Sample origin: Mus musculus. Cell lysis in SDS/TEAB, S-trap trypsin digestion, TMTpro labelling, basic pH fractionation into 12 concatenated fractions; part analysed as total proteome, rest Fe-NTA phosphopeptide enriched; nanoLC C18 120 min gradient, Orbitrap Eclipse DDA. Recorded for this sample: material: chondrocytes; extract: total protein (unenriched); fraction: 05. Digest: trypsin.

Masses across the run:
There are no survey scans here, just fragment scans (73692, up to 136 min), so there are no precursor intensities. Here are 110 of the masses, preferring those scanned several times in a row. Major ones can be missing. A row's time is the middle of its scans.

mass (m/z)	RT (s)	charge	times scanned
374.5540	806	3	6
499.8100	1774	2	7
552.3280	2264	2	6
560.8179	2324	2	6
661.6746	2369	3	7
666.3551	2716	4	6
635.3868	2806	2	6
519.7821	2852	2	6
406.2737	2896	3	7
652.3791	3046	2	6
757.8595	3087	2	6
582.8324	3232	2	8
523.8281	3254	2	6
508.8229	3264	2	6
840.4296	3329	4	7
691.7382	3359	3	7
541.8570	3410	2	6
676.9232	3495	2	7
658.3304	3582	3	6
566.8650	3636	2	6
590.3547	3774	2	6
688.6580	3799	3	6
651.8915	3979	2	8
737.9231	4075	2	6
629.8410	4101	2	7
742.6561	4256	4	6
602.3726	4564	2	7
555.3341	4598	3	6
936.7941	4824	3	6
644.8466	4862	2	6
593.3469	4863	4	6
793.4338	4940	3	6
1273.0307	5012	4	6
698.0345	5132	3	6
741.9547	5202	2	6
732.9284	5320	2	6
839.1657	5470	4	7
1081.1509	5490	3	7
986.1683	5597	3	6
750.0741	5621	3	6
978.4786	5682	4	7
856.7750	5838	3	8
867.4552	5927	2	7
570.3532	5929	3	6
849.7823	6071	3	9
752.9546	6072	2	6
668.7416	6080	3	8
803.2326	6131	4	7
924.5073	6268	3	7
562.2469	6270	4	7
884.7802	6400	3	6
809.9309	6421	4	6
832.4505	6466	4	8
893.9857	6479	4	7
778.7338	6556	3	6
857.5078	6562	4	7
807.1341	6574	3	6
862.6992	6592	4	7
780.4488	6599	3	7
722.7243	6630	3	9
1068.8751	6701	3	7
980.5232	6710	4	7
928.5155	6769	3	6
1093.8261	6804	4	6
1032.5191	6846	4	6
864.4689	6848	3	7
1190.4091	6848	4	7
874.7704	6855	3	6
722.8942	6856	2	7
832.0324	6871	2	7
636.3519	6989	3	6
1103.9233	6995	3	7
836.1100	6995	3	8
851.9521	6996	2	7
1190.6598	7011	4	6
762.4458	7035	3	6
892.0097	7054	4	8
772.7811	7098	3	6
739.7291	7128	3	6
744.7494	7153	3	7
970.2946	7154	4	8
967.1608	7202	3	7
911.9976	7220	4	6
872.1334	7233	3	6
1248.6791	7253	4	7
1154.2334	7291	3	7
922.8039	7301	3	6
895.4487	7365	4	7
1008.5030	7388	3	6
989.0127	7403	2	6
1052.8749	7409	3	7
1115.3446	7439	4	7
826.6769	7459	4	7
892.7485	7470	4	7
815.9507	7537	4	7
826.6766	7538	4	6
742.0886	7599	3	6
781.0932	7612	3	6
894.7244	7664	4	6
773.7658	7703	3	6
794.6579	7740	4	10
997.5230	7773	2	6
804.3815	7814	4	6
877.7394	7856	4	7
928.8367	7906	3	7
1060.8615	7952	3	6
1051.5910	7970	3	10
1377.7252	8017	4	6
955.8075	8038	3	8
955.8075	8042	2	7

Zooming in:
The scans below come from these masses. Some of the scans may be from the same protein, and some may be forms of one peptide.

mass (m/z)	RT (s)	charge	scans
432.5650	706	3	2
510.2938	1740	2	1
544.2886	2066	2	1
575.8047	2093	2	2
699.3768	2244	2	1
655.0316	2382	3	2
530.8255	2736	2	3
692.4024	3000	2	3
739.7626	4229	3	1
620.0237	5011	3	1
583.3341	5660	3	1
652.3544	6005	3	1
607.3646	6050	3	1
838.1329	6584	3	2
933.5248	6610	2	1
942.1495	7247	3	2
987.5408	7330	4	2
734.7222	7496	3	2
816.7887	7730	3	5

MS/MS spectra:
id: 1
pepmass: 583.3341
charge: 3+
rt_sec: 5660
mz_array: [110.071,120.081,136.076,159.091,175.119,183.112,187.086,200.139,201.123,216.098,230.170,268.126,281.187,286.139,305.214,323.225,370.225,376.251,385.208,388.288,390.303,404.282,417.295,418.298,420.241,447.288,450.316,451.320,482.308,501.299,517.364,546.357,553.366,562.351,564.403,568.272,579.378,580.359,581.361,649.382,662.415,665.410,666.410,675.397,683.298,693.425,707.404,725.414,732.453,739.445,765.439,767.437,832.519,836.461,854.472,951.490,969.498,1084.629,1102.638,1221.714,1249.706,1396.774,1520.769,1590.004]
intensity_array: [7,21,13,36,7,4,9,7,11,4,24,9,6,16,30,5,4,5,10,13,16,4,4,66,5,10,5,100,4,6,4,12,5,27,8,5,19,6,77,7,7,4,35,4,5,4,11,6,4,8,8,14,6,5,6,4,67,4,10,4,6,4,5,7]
Fragment ions:
- immonium Y, 136.076
- immonium W, 159.091
- internal LS-H2O, 183.112
- internal LS, 201.123
- internal SQ, 216.098
- whole tag, 305.214
- a1, 390.303
- b1, 418.298
- y1, 451.320
- a2, 553.366
- y2-NH3, 562.351
- y2, 579.378
- b2, 581.361
- y3-NH3, 649.382
- y3, 666.410
- a3, 739.445
- b3, 767.437
- b4-H2O, 836.461
- b4, 854.472
- b5-H2O, 951.490
- b5, 969.498
Call: (+304.21)-IYWSDLSQK(+304.21)
Confidence: 0.99
Runners-up: n/a
Source protein: Low-density lipoprotein receptor (Ldlr, P35951)

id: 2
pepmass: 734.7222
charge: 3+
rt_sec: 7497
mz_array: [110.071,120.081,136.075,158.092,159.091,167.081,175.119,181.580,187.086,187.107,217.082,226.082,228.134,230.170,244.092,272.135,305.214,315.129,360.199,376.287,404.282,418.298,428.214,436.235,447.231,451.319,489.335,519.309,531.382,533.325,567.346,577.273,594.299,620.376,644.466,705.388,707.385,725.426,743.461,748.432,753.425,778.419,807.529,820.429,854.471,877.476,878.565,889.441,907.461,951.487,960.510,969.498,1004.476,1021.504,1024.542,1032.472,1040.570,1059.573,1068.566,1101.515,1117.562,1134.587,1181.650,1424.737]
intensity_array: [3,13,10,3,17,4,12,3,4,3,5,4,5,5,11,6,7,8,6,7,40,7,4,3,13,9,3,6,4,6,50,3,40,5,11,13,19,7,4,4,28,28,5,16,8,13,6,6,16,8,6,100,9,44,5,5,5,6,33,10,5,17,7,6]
Fragment ions:
- immonium F, 120.081
- immonium Y, 136.075
- y1-NH3, 158.092
- immonium W, 159.091
- y1, 175.119
- internal TD, 217.082
- internal NE-H2O, 226.082
- internal IN, 228.134
- internal NE, 244.092
- y2-NH3, 272.135
- whole tag, 305.214
- internal NEA, 315.129
- y3, 360.199
- a1, 376.287
- b1, 404.282
- internal INEA, 428.214
- y4, 447.231
- b2, 567.346
- y5-NH3, 577.273
- y5, 594.299
- y6, 707.385
- a3, 725.426
- b3, 753.425
- y7, 778.419
- b4, 854.471
- y8, 907.461
- b5-H2O, 951.487
- b5, 969.498
- y9-NH3, 1004.476
- y9, 1021.504
- a6, 1040.570
- b6, 1068.566
- y10-NH3, 1117.562
- y10, 1134.587
- b7, 1181.650
- b9, 1424.737
Call: (+304.21)-VYWTDVINEAIFSANR
Confidence: 0.99
Runners-up: n/a
Source protein: Low-density lipoprotein receptor (Ldlr, P35951)

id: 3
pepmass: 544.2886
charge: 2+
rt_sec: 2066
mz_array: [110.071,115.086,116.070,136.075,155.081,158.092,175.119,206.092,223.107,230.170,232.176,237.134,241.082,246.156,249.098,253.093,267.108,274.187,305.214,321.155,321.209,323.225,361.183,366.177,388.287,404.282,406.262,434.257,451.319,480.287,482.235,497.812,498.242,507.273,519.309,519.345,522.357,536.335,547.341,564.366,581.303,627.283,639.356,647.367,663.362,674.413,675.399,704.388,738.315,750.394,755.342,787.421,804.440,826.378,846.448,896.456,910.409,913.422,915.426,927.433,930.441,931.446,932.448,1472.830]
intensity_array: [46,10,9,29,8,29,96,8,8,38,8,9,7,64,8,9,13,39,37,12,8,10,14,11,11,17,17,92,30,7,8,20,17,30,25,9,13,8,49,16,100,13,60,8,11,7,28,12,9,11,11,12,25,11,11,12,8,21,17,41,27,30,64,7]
Fragment ions:
- immonium Y, 136.075
- y1-NH3, 158.092
- y1, 175.119
- whole tag, 305.214
- y2-NH3, 321.155
- y4, 482.235
- b2, 507.273
- y5, 581.303
- b4, 663.362
- b5, 750.394
Call: (+304.21)-SDVGSYR
Confidence: 0.99
Runners-up: n/a
Source protein: RelA-associated inhibitor (Ppp1r13l, Q5I1X5)
Probably mixed in: (+304.21)-ELQEAQEHDAR, charge 3, m/z 543.94; its peaks: y2 246.156, y3 361.183, y4 498.242, b2 547.341, y5 627.283, b3 675.399, y6 755.342, b4 804.440, y7 826.378

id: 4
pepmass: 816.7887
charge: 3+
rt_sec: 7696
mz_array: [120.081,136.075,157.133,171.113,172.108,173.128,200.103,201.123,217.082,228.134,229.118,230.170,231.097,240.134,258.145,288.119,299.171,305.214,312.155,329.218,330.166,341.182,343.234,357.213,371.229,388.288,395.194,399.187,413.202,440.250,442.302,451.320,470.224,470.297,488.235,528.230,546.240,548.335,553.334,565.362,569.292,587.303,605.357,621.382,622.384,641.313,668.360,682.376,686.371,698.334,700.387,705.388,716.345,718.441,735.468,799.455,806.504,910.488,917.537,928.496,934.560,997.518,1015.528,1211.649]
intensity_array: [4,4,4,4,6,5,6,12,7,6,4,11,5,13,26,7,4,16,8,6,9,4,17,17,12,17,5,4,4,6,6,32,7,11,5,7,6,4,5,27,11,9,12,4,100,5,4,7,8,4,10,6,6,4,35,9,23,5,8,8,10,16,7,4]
Fragment ions:
- internal GL, 171.113
- internal QA-CO, 172.108
- a2, 173.128
- internal QA, 200.103
- b2, 201.123
- internal ES, 217.082
- internal VQ, 228.134
- internal EV, 229.118
- internal TE, 231.097
- b3-H2O, 240.134
- b3, 258.145
- internal TDA, 288.119
- internal AVQ, 299.171
- whole tag, 305.214
- internal VTE-H2O, 312.155
- internal VTE, 330.166
- a4, 343.234
- internal SGLV, 357.213
- b4, 371.229
- a5, 442.302
- y1, 451.320
- b5, 470.297
- y2-NH3, 548.335
- b6-H2O, 553.334
- y2, 565.362
- y3-NH3, 605.357
- y3, 622.384
- b7-H2O, 682.376
- b7, 700.387
- y4-NH3, 718.441
- y4, 735.468
- b8, 799.455
- y5, 806.504
- b9-H2O, 910.488
- y6-NH3, 917.537
- b9, 928.496
- y6, 934.560
- b10-H2O, 997.518
- b10, 1015.528
- b12-H2O, 1211.649
Call: ISGLVTEVESLTDAVQALGNK(+304.21)
Confidence: 0.99
Runners-up: n/a
Source protein: Isoform 2 of Inhibitor of nuclear factor kappa-B kinase-interacting protein (Ikbip, Q9DBZ1-2)

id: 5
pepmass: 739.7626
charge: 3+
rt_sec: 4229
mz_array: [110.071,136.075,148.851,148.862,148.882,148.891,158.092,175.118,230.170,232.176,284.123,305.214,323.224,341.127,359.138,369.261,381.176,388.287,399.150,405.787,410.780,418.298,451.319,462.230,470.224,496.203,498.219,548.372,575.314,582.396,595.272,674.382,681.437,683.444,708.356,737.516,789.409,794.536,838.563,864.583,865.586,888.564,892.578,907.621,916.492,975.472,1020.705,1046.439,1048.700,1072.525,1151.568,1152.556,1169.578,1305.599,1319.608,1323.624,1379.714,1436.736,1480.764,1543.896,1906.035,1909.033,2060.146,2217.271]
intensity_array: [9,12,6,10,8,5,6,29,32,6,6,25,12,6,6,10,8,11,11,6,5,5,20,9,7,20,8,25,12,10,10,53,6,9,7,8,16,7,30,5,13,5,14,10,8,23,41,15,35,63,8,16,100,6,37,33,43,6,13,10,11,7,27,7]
Fragment ions:
- y1-NH3, 158.092
- y1, 175.118
- internal PGE, 284.123
- whole tag, 305.214
- b1++, 369.261
- internal PPGE, 381.176
- internal PGED, 399.150
- b2-H2O++, 410.780
- y4, 462.230
- internal PPGED, 496.203
- internal PGEDV, 498.219
- y5, 575.314
- internal PPGEDV, 595.272
- y6, 674.382
- b1, 737.516
- y7, 789.409
- b2, 838.563
- a3, 907.621
- y9, 975.472
- a4, 1020.705
- b4, 1048.700
- y10, 1072.525
- y11-H2O, 1151.568
- y11-NH3, 1152.556
- y11, 1169.578
- y13, 1379.714
- y14, 1480.764
- b9, 1543.896
- precursor, 2217.271
Call: (+304.21)-K(+304.21)TPLPPGEDVIASER
Confidence: 0.99
Runners-up: n/a
Source protein: Trafficking protein particle complex subunit 11 (Trappc11, B2RXC1)

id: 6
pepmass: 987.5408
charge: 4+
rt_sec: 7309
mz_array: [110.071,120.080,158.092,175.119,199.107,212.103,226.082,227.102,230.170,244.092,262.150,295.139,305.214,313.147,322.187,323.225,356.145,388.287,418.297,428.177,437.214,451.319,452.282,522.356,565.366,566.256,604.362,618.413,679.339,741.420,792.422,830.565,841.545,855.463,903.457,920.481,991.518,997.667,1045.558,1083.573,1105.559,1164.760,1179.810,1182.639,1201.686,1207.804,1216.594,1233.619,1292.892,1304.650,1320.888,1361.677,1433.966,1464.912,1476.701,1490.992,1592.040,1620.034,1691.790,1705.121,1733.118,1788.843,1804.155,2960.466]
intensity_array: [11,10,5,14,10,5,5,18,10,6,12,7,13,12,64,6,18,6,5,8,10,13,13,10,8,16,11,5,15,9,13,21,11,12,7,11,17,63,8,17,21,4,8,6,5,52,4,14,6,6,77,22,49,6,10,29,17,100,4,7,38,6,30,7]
Fragment ions:
- immonium F, 120.080
- y1-NH3, 158.092
- y1, 175.119
- internal PE-CO, 199.107
- internal PE, 227.102
- internal QD, 244.092
- internal PSQ-H2O, 295.139
- whole tag, 305.214
- internal PSQ, 313.147
- y2, 322.187
- internal PEE, 356.145
- internal PSQD, 428.177
- y3, 437.214
- b1, 452.282
- b2, 565.366
- y4, 566.256
- y5, 679.339
- y6, 792.422
- y7-NH3, 903.457
- y7, 920.481
- y8, 991.518
- b3, 997.667
- y9, 1105.559
- a5, 1179.810
- b5, 1207.804
- y10-NH3, 1216.594
- y10, 1233.619
- a6, 1292.892
- y11, 1304.650
- b6, 1320.888
- y12, 1361.677
- b7, 1433.966
- y13, 1476.701
- b8, 1490.992
- a9, 1592.040
- b9, 1620.034
- y15, 1691.790
- a10, 1705.121
- b10, 1733.118
- y16, 1788.843
- b11, 1804.155
Call: (+304.21)-FLK(+304.21)PLLIGELAPEEPSQDGAQNAQLIEDFR
Confidence: 0.99
Runners-up: n/a
Source protein: Fatty acid desaturase 3 (Fads3, Q9JJE7)

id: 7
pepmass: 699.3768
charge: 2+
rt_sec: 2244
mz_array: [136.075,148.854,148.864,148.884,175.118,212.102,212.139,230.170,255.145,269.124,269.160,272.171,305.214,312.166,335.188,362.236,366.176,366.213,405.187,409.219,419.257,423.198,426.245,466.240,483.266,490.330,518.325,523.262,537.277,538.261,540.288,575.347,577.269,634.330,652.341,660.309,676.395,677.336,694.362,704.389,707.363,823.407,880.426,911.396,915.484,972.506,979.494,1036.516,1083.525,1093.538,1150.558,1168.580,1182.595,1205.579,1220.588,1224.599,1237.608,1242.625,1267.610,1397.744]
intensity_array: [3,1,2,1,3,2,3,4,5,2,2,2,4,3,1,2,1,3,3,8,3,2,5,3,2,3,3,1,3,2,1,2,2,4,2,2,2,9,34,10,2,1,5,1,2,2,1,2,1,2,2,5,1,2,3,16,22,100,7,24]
Fragment ions:
- y1, 175.118
- internal PGG, 212.102
- y2-NH3, 255.145
- internal PGGG, 269.124
- y2, 272.171
- whole tag, 305.214
- y3-NH3, 312.166
- b1, 362.236
- internal PGGGP, 366.176
- y4-NH3, 409.219
- b2, 419.257
- internal PGGGPG, 423.198
- y4, 426.245
- y5-NH3, 466.240
- y5, 483.266
- a3, 490.330
- b3, 518.325
- y6-NH3, 523.262
- y6, 540.288
- b4, 575.347
- a5, 676.395
- y8-NH3, 677.336
- y8, 694.362
- b5, 704.389
- y9, 823.407
- y10, 880.426
- b8, 915.484
- b9, 972.506
- y11, 979.494
- y12, 1036.516
- precursor, 1397.744
Call: (+304.21)-GGVGEPGGGPGPR
Confidence: 0.99
Runners-up: n/a
Source protein: Fatty acid desaturase 3 (Fads3, Q9JJE7)

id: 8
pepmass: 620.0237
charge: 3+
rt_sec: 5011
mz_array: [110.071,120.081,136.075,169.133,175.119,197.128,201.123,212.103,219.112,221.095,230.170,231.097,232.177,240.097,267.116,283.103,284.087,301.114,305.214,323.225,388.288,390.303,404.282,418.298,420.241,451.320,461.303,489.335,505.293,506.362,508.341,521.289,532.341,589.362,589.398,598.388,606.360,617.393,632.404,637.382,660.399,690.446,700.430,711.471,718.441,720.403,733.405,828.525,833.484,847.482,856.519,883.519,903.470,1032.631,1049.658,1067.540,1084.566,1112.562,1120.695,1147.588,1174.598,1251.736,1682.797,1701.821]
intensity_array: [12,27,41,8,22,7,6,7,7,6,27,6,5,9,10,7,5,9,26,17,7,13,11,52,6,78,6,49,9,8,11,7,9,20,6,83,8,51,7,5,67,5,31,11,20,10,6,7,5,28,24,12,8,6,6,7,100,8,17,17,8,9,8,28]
Fragment ions:
- immonium F, 120.081
- internal TE, 231.097
- internal QGD, 301.114
- whole tag, 305.214
- a1, 390.303
- b1, 418.298
- y1, 451.320
- b2, 489.335
- a3, 589.398
- y2, 598.388
- b3, 617.393
- a4, 690.446
- b4-H2O, 700.430
- y3, 711.471
- b4, 718.441
- b5, 847.482
- y5, 883.519
- b8, 1147.588
Call: (+304.21)-LAQTEQGDIFK(+304.21)
Confidence: 0.99
Runners-up: n/a
Source protein: Splicing factor 3B subunit 3 (Sf3b3, Q921M3)

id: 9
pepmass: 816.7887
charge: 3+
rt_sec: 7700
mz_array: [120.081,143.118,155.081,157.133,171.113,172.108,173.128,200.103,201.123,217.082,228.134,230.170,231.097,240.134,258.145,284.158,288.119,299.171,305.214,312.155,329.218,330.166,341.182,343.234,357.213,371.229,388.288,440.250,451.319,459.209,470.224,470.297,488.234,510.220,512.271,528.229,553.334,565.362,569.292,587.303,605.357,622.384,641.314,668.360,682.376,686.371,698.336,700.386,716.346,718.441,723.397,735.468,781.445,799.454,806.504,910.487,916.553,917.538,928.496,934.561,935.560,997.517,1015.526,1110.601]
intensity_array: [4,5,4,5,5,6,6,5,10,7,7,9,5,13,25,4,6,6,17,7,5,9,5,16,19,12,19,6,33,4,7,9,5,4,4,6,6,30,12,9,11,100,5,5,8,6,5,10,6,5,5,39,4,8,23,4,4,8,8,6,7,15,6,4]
Same precursor as scan 4 and at about the same time. The peaks in common include that scan's b9, b10, y1, y2, y3, y4, y5 and y6.
Fragment ions:
- internal GL-CO, 143.118
- internal GL, 171.113
- internal QA-CO, 172.108
- a2, 173.128
- internal QA, 200.103
- b2, 201.123
- internal ES, 217.082
- internal VQ, 228.134
- internal TE, 231.097
- b3-H2O, 240.134
- b3, 258.145
- internal TDA, 288.119
- internal AVQ, 299.171
- whole tag, 305.214
- internal VTE-H2O, 312.155
- internal VTE, 330.166
- a4, 343.234
- internal SGLV, 357.213
- b4, 371.229
- y1, 451.319
- internal TEVE, 459.209
- b5, 470.297
- b6-H2O, 553.334
- y2, 565.362
- y3-NH3, 605.357
- y3, 622.384
- b7-H2O, 682.376
- b7, 700.386
- y4-NH3, 718.441
- y4, 735.468
- b8-H2O, 781.445
- b8, 799.454
- y5, 806.504
- b9-H2O, 910.487
- y6-NH3, 917.538
- b9, 928.496
- y6, 934.561
- b10-H2O, 997.517
- b10, 1015.526
- b11-H2O, 1110.601
Call: ISGLVTEVESLTDAVQALGNK(+304.21)
Confidence: 0.99
Runners-up: n/a
Source protein: Isoform 2 of Inhibitor of nuclear factor kappa-B kinase-interacting protein (Ikbip, Q9DBZ1-2)

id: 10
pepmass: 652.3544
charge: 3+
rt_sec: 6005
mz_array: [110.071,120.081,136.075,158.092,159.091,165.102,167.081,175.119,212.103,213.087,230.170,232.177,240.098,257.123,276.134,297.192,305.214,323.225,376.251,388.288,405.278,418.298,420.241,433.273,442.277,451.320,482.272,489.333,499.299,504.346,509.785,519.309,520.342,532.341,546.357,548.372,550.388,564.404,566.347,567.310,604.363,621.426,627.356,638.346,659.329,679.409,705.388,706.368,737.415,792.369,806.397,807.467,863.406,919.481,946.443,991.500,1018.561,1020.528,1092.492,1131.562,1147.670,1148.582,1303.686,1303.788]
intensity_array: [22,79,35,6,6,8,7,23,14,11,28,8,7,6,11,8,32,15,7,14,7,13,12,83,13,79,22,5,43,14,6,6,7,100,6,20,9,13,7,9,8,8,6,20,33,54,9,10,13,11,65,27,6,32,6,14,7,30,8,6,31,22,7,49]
Fragment ions:
- immonium F, 120.081
- y1-NH3, 158.092
- y1, 175.119
- internal PGG, 212.103
- internal QQ, 257.123
- internal FQ, 276.134
- whole tag, 305.214
- a1, 405.278
- b1, 433.273
- y5-NH3, 482.272
- y5, 499.299
- a2, 504.346
- b2, 532.341
- y6, 659.329
- b3, 679.409
- y7, 806.397
- b4, 807.467
- y8, 919.481
- b6-H2O, 1018.561
- y9, 1020.528
- y10-NH3, 1131.562
- y10, 1148.582
Call: (+304.21)-QVFQQTLFC(+57.02)PGGLR
Confidence: 0.99
Runners-up: n/a
Source protein: Interferon regulatory factor 3 (Irf3, P70671)

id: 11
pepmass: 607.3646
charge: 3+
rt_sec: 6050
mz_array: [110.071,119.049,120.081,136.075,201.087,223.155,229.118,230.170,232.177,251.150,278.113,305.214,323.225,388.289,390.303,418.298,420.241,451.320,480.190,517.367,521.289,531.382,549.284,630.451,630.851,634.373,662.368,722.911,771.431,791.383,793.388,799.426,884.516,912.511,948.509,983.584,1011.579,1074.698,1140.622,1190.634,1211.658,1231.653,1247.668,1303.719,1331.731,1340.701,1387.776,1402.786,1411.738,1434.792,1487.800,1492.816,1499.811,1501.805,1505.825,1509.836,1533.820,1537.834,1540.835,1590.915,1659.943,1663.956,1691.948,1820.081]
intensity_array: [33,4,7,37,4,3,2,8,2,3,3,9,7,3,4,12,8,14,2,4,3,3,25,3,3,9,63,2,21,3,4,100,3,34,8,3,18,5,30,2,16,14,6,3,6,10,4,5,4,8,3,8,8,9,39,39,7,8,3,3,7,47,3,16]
Fragment ions: nothing assigned
Call: not identified

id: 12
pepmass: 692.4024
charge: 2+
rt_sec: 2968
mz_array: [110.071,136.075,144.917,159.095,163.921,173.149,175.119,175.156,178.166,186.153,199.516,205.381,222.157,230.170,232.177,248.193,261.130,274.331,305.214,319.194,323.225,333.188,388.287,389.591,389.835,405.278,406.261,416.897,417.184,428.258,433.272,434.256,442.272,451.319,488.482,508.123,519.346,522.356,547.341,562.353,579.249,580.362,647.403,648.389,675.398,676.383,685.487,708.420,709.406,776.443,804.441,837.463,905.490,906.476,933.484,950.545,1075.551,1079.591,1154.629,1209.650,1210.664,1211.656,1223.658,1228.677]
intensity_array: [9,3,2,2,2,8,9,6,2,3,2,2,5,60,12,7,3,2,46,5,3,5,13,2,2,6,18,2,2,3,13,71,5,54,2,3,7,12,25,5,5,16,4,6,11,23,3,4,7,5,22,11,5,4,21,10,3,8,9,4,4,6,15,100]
Fragment ions:
- whole tag, 305.214
- a1, 406.261
- b1, 434.256
- y1, 451.319
- a2, 519.346
- b2, 547.341
- y2-H2O, 562.353
- y2, 580.362
- a4, 647.403
- b4, 675.398
- y3, 709.406
- a5, 776.443
- b5, 804.441
- y5, 837.463
- a6, 905.490
- b6, 933.484
- y6, 950.545
Call: (+304.21)-EIAGEEK(+304.21)
Confidence: 0.45
Runners-up: (+304.21)-ELAGEEK(+304.21) (prob. 0.45)
These differ only by I and L, which have the same mass.
Source protein: Collagen alpha-6(VI) chain (Col6a6, Q8C6K9) (or a close relative)

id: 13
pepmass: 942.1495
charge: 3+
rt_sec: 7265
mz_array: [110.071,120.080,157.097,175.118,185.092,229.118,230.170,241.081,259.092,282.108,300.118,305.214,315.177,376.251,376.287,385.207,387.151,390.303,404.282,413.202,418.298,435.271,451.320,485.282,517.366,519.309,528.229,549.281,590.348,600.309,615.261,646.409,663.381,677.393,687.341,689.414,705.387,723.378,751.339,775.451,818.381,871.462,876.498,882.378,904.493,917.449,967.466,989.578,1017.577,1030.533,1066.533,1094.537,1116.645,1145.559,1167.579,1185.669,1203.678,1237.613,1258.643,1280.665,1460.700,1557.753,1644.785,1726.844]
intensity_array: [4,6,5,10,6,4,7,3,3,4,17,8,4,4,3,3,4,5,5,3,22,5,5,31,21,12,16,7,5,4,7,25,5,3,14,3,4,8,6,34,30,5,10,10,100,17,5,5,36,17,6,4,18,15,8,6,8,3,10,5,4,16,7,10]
Fragment ions:
- internal SP-CO, 157.097
- y1, 175.118
- internal SP, 185.092
- internal VE, 229.118
- internal EE-H2O, 241.081
- internal EE, 259.092
- internal PSD-H2O, 282.108
- internal PSD, 300.118
- whole tag, 305.214
- y3-CH4SO, 315.177
- internal SPSD, 387.151
- a1, 390.303
- internal PSDL, 413.202
- b1, 418.298
- y5-CH4SO, 485.282
- b2, 517.366
- internal PSDLD, 528.229
- y5, 549.281
- y6-CH4SO, 600.309
- b3, 646.409
- y7-CH4SO, 687.341
- y7, 751.339
- b4, 775.451
- y8-CH4SO, 818.381
- a5, 876.498
- y8, 882.378
- b5, 904.493
- y9-CH4SO, 917.449
- a6, 989.578
- b6, 1017.577
- y10-CH4SO, 1030.533
- y10, 1094.537
- b7, 1116.645
- y11-CH4SO, 1145.559
- b8-H2O, 1185.669
- b8, 1203.678
- y12-CH4SO, 1258.643
- y14-CH4SO, 1460.700
- y15-CH4SO, 1557.753
- y16-CH4SO, 1644.785
Call: (+304.21)-LVEEEIVSPSDLDLVMSDGLGM(+15.99)R
Confidence: 0.99
Runners-up: n/a
Source protein: Lambda-crystallin homolog (Cryl1, Q99KP3)

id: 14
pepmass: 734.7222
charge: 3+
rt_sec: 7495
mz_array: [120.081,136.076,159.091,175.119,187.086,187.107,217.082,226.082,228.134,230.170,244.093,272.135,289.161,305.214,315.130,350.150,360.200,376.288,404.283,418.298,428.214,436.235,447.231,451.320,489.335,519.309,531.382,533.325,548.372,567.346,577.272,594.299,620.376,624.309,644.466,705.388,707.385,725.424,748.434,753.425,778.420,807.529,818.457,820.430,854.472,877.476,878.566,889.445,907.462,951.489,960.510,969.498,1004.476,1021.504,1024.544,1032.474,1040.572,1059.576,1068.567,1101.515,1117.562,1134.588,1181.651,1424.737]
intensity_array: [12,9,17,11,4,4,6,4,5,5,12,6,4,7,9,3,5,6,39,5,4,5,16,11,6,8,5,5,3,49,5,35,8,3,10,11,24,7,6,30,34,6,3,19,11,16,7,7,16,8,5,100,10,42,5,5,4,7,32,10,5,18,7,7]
The same precursor as scan 2 and at about the same time. Shared peaks include scan 2's y3, y4, y5, y6, y7, y8, y9 and y10.
Fragment ions:
- immonium F, 120.081
- immonium Y, 136.076
- immonium W, 159.091
- y1, 175.119
- internal TD, 217.082
- internal NE-H2O, 226.082
- internal IN, 228.134
- internal NE, 244.093
- y2-NH3, 272.135
- y2, 289.161
- whole tag, 305.214
- internal NEA, 315.130
- internal YW, 350.150
- y3, 360.200
- a1, 376.288
- b1, 404.283
- internal INEA, 428.214
- y4, 447.231
- b2, 567.346
- y5-NH3, 577.272
- y5, 594.299
- y6, 707.385
- a3, 725.424
- b3, 753.425
- y7, 778.420
- b4, 854.472
- y8-H2O, 889.445
- y8, 907.462
- b5-H2O, 951.489
- b5, 969.498
- y9-NH3, 1004.476
- y9, 1021.504
- a6, 1040.572
- b6, 1068.567
- y10-NH3, 1117.562
- y10, 1134.588
- b7, 1181.651
- b9, 1424.737
Call: (+304.21)-VYWTDVINEAIFSANR
Confidence: 0.99
Runners-up: n/a
Source protein: Low-density lipoprotein receptor (Ldlr, P35951)

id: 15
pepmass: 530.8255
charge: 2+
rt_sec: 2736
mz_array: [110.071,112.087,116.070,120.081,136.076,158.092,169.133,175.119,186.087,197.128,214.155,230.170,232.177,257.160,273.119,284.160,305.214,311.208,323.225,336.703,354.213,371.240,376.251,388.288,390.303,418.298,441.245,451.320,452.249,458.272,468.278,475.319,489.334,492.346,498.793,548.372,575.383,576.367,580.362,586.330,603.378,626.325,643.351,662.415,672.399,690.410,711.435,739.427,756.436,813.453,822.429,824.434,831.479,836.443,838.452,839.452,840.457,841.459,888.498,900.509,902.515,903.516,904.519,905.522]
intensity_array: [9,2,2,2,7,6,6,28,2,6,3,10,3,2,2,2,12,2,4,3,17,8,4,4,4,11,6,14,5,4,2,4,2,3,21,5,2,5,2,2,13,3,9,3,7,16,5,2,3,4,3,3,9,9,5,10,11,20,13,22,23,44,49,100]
Fragment ions:
- immonium R-NH3, 112.087
- y1-NH3, 158.092
- y1, 175.119
- y2-NH3, 257.160
- internal GQS, 273.119
- internal SPV, 284.160
- whole tag, 305.214
- y3-NH3, 354.213
- y3, 371.240
- a1, 390.303
- b1, 418.298
- y4-NH3, 441.245
- y4, 458.272
- b2, 475.319
- a3, 575.383
- y5, 586.330
- b3, 603.378
- y6-NH3, 626.325
- y6, 643.351
- a4, 662.415
- b4-H2O, 672.399
- b4, 690.410
Call: (+304.21)-IGQSPVR
Confidence: 0.99
Runners-up: n/a
Source protein: Lambda-crystallin homolog (Cryl1, Q99KP3)

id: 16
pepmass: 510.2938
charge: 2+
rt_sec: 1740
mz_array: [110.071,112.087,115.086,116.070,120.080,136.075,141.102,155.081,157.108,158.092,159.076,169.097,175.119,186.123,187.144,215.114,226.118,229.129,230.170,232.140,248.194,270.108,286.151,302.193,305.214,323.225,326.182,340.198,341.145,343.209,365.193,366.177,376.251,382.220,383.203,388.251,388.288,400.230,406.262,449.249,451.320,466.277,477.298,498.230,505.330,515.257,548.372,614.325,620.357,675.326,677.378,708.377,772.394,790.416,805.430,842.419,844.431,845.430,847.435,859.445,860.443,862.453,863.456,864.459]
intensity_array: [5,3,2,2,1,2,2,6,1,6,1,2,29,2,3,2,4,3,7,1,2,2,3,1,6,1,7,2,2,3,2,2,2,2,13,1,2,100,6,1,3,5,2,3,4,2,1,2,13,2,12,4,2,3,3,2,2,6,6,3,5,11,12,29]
Fragment ions:
- immonium R-NH3, 112.087
- internal PA-CO, 141.102
- internal GP, 155.081
- y1-H2O, 157.108
- y1-NH3, 158.092
- internal PA, 169.097
- y1, 175.119
- internal GPA, 226.118
- y2-NH3, 229.129
- internal DGP, 270.108
- whole tag, 305.214
- y3-NH3, 326.182
- internal DGPA, 341.145
- y3, 343.209
- y4-H2O, 382.220
- y4-NH3, 383.203
- y4, 400.230
- b1, 406.262
- y5-NH3, 498.230
- b2, 505.330
- y5, 515.257
- y6, 614.325
- b3, 620.357
- b4, 677.378
Call: (+304.21)-TVDGPAR
Confidence: 0.99
Runners-up: n/a
Source protein: Furin (Furin, P23188)

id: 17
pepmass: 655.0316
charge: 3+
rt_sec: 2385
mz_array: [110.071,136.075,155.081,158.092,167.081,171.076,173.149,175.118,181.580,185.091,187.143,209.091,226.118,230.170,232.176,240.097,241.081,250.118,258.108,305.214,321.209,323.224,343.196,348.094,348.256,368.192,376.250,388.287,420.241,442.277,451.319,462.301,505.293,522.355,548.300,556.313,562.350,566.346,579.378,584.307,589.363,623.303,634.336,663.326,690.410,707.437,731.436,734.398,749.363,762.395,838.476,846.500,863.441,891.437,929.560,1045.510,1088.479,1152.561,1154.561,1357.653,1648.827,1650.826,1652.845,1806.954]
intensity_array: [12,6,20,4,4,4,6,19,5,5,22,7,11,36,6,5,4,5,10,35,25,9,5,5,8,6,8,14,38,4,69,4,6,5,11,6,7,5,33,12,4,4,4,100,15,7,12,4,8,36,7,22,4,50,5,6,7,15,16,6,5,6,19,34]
Fragment ions:
- whole tag, 305.214
- a1, 348.256
- b1, 376.250
- y1, 451.319
- b2, 505.293
- y2, 566.346
- b3, 634.336
- b4, 749.363
Call: (+304.21)-AEEDESK(+304.21)DK(+304.21)
Confidence: 0.90
Runners-up: n/a
Source protein: Zinc finger and SCAN domain-containing protein 21 (Zscan21, Q07231)

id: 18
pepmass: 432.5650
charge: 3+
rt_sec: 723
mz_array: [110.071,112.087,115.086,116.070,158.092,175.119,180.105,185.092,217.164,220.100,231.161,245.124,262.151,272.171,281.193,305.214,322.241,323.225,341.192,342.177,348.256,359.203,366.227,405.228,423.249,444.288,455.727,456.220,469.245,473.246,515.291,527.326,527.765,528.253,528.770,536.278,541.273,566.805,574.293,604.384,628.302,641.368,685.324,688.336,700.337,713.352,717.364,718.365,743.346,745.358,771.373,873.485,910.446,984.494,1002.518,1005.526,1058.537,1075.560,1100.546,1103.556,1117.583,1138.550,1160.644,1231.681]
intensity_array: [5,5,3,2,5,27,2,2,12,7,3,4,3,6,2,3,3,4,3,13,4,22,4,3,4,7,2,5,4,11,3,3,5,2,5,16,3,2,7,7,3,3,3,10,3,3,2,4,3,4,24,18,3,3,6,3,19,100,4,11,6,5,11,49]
Fragment ions:
- immonium R-NH3, 112.087
- y1-NH3, 158.092
- y1, 175.119
- y3++, 180.105
- b1++, 231.161
- y2-NH3, 245.124
- y2, 262.151
- whole tag, 305.214
- y3-H2O, 341.192
- y3-NH3, 342.177
- y3, 359.203
- y4-NH3, 456.220
- b5++, 469.245
- y4, 473.246
- y5, 574.293
- y6, 688.336
- y7-CH4SO, 771.373
- b5-CH4SO, 873.485
- b7-H2O, 1103.556
Call: (+304.21)-RM(+15.99)NTNPSR
Confidence: 0.99
Runners-up: n/a
Source protein: Large ribosomal subunit protein uL13 (Rpl13a, P19253)

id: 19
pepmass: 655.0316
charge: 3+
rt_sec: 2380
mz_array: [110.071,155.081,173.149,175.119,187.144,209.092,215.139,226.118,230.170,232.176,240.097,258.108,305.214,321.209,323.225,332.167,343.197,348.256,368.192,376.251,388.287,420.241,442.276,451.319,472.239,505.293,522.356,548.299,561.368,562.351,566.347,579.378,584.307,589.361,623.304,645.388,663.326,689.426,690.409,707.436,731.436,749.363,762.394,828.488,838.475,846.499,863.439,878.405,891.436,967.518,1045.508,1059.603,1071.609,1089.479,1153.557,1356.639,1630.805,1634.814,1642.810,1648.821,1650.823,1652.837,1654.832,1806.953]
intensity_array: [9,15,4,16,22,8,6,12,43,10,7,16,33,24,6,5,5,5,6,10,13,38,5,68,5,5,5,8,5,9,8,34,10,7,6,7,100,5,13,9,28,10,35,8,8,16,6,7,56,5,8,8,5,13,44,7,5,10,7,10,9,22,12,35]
Same precursor as scan 17 and at about the same time. Shared peaks include that scan's b1, b2, b4, y1 and y2.
Fragment ions:
- whole tag, 305.214
- a1, 348.256
- b1, 376.251
- y1, 451.319
- b2, 505.293
- y2, 566.347
- b4, 749.363
- b5, 878.405
Call: (+304.21)-AEEDESK(+304.21)DK(+304.21)
Confidence: 0.90
Runners-up: n/a
Source protein: Zinc finger and SCAN domain-containing protein 21 (Zscan21, Q07231)

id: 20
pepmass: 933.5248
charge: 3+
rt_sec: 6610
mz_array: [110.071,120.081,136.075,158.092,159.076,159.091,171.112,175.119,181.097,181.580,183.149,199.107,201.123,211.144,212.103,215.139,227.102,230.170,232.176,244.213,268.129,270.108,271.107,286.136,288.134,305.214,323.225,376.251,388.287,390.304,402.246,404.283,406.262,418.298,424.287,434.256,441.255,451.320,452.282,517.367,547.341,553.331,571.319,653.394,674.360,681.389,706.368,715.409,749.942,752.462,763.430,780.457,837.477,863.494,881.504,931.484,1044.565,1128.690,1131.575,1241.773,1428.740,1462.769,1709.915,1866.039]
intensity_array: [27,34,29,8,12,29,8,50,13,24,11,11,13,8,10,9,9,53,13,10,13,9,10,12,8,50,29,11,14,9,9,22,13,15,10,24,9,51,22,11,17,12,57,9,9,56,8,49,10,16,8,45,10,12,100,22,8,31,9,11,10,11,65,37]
Fragment ions:
- immonium Y, 136.075
- y1-NH3, 158.092
- y1, 175.119
- whole tag, 305.214
- y3, 402.246
- y12-NH3++, 706.368
- y6, 715.409
- b7++, 749.942
- y8, 931.484
- y9, 1044.565
- b4, 1128.690
- b5, 1241.773
- y12, 1428.740
Call: (+304.21)-K(+304.21)LYDIEQQQITDALENIR
Confidence: 0.95
Runners-up: n/a
Source protein: Lambda-crystallin homolog (Cryl1, Q99KP3)

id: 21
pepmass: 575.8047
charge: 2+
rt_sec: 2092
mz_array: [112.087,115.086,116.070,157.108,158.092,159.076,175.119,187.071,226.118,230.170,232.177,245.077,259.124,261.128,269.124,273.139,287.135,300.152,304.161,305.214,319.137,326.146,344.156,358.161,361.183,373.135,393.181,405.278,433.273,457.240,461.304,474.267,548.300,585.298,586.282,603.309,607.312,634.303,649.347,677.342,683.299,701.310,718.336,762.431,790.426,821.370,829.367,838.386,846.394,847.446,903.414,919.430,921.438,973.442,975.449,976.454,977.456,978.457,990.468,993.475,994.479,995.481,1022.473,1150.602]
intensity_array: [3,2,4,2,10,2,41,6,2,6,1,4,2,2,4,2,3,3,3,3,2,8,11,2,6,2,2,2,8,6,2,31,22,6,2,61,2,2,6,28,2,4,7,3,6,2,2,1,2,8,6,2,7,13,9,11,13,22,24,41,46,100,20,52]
Fragment ions:
- immonium R-NH3, 112.087
- y1-H2O, 157.108
- y1-NH3, 158.092
- y1, 175.119
- y2-NH3, 287.135
- internal ELG, 300.152
- y2, 304.161
- whole tag, 305.214
- y3-NH3, 344.156
- internal DEL, 358.161
- y3, 361.183
- a1, 405.278
- b1, 433.273
- y4-NH3, 457.240
- y4, 474.267
- b2, 548.300
- y5-H2O, 585.298
- y5-NH3, 586.282
- y5, 603.309
- a3, 649.347
- b3, 677.342
- y6-NH3, 701.310
- y6, 718.336
- a4, 762.431
- b4, 790.426
- b5, 847.446
- precursor, 1150.602
Call: (+304.21)-QDELGER
Confidence: 0.99
Runners-up: n/a
Source protein: Splicing factor 3B subunit 3 (Sf3b3, Q921M3)

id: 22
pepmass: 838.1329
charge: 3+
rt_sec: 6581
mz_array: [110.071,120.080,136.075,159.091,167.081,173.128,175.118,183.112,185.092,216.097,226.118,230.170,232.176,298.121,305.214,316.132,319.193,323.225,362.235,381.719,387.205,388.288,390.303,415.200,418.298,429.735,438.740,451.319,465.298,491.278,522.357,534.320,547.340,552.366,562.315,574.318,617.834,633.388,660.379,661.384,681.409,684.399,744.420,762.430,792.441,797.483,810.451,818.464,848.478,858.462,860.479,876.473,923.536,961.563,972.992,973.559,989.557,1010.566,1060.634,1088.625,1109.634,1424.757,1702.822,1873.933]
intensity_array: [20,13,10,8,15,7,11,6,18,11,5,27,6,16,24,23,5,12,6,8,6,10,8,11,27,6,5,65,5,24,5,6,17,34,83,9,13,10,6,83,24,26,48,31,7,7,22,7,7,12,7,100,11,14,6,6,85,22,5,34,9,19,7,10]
Fragment ions:
- internal PS-H2O, 167.081
- internal PS, 185.092
- internal TN, 216.097
- internal PSM-H2O, 298.121
- whole tag, 305.214
- internal PSM, 316.132
- b1, 362.235
- internal VPSM, 415.200
- y1, 451.319
- b2, 491.278
- a3, 534.320
- y2, 552.366
- b3, 562.315
- a4, 633.388
- b4, 661.384
- y3, 681.409
- b5-H2O, 744.420
- b5, 762.430
- y4-H2O, 792.441
- y4, 810.451
- a6, 848.478
- b6-H2O, 858.462
- b6, 876.473
- y5, 923.536
- a7, 961.563
- b7, 989.557
- y6, 1010.566
- a8, 1060.634
- b8, 1088.625
- y7, 1109.634
- y10, 1424.757
Call: (+304.21)-GEAVTNLVPSMVSLEETK(+304.21)
Confidence: 0.99
Runners-up: n/a
Source protein: Proteasome activator complex subunit 4 (Psme4, Q5SSW2)

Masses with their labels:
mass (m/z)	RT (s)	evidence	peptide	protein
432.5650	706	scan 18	(+304.21)-RM(+15.99)NTNPSR	Rpl13a
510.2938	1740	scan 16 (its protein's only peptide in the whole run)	(+304.21)-TVDGPAR	Furin (rests on one peptide)
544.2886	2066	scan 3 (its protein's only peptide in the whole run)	(+304.21)-SDVGSYR	Ppp1r13l (rests on one peptide)
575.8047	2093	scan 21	(+304.21)-QDELGER	Sf3b3
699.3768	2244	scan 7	(+304.21)-GGVGEPGGGPGPR	Fads3
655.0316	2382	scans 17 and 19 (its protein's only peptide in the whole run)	(+304.21)-AEEDESK(+304.21)DK(+304.21)	Zscan21 (rests on one peptide)
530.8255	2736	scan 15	(+304.21)-IGQSPVR	Cryl1
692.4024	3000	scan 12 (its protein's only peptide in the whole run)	(+304.21)-EIAGEEK(+304.21) (I or L uncertain)	Col6a6 (or a close relative) (rests on one peptide)
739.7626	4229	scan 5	(+304.21)-K(+304.21)TPLPPGEDVIASER	Trappc11
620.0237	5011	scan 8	(+304.21)-LAQTEQGDIFK(+304.21)	Sf3b3
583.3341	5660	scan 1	(+304.21)-IYWSDLSQK(+304.21)	Ldlr
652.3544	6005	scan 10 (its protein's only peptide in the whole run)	(+304.21)-QVFQQTLFC(+57.02)PGGLR	Irf3 (rests on one peptide)
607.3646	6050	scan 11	unassigned	-
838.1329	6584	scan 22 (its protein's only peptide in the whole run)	(+304.21)-GEAVTNLVPSMVSLEETK(+304.21)	Psme4 (rests on one peptide)
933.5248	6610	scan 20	(+304.21)-K(+304.21)LYDIEQQQITDALENIR	Cryl1
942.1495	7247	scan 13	(+304.21)-LVEEEIVSPSDLDLVMSDGLGM(+15.99)R	Cryl1
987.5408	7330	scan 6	(+304.21)-FLK(+304.21)PLLIGELAPEEPSQDGAQNAQLIEDFR	Fads3
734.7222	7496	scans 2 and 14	(+304.21)-VYWTDVINEAIFSANR	Ldlr
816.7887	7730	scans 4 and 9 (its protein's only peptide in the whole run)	ISGLVTEVESLTDAVQALGNK(+304.21)	Ikbip (rests on one peptide)

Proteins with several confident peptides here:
- Scans 1, 2 and 14: 2 peptides of Low-density lipoprotein receptor (Ldlr, P35951). These scans cover residues 442-450 and 618-633 of its 862 residues.
- Scans 6 and 7: 2 peptides of Fatty acid desaturase 3 (Fads3, Q9JJE7). These scans cover residues 2-14 and 91-120 of its 449 residues.
- Scans 8 and 21: 2 peptides of Splicing factor 3B subunit 3 (Sf3b3, Q921M3). These scans cover residues 302-312 and 651-657 of its 1217 residues.
- Scans 13, 15 and 20: 3 peptides of Lambda-crystallin homolog (Cryl1, Q99KP3). These scans cover residues 33-50, 179-185 and 209-231 of its 319 residues.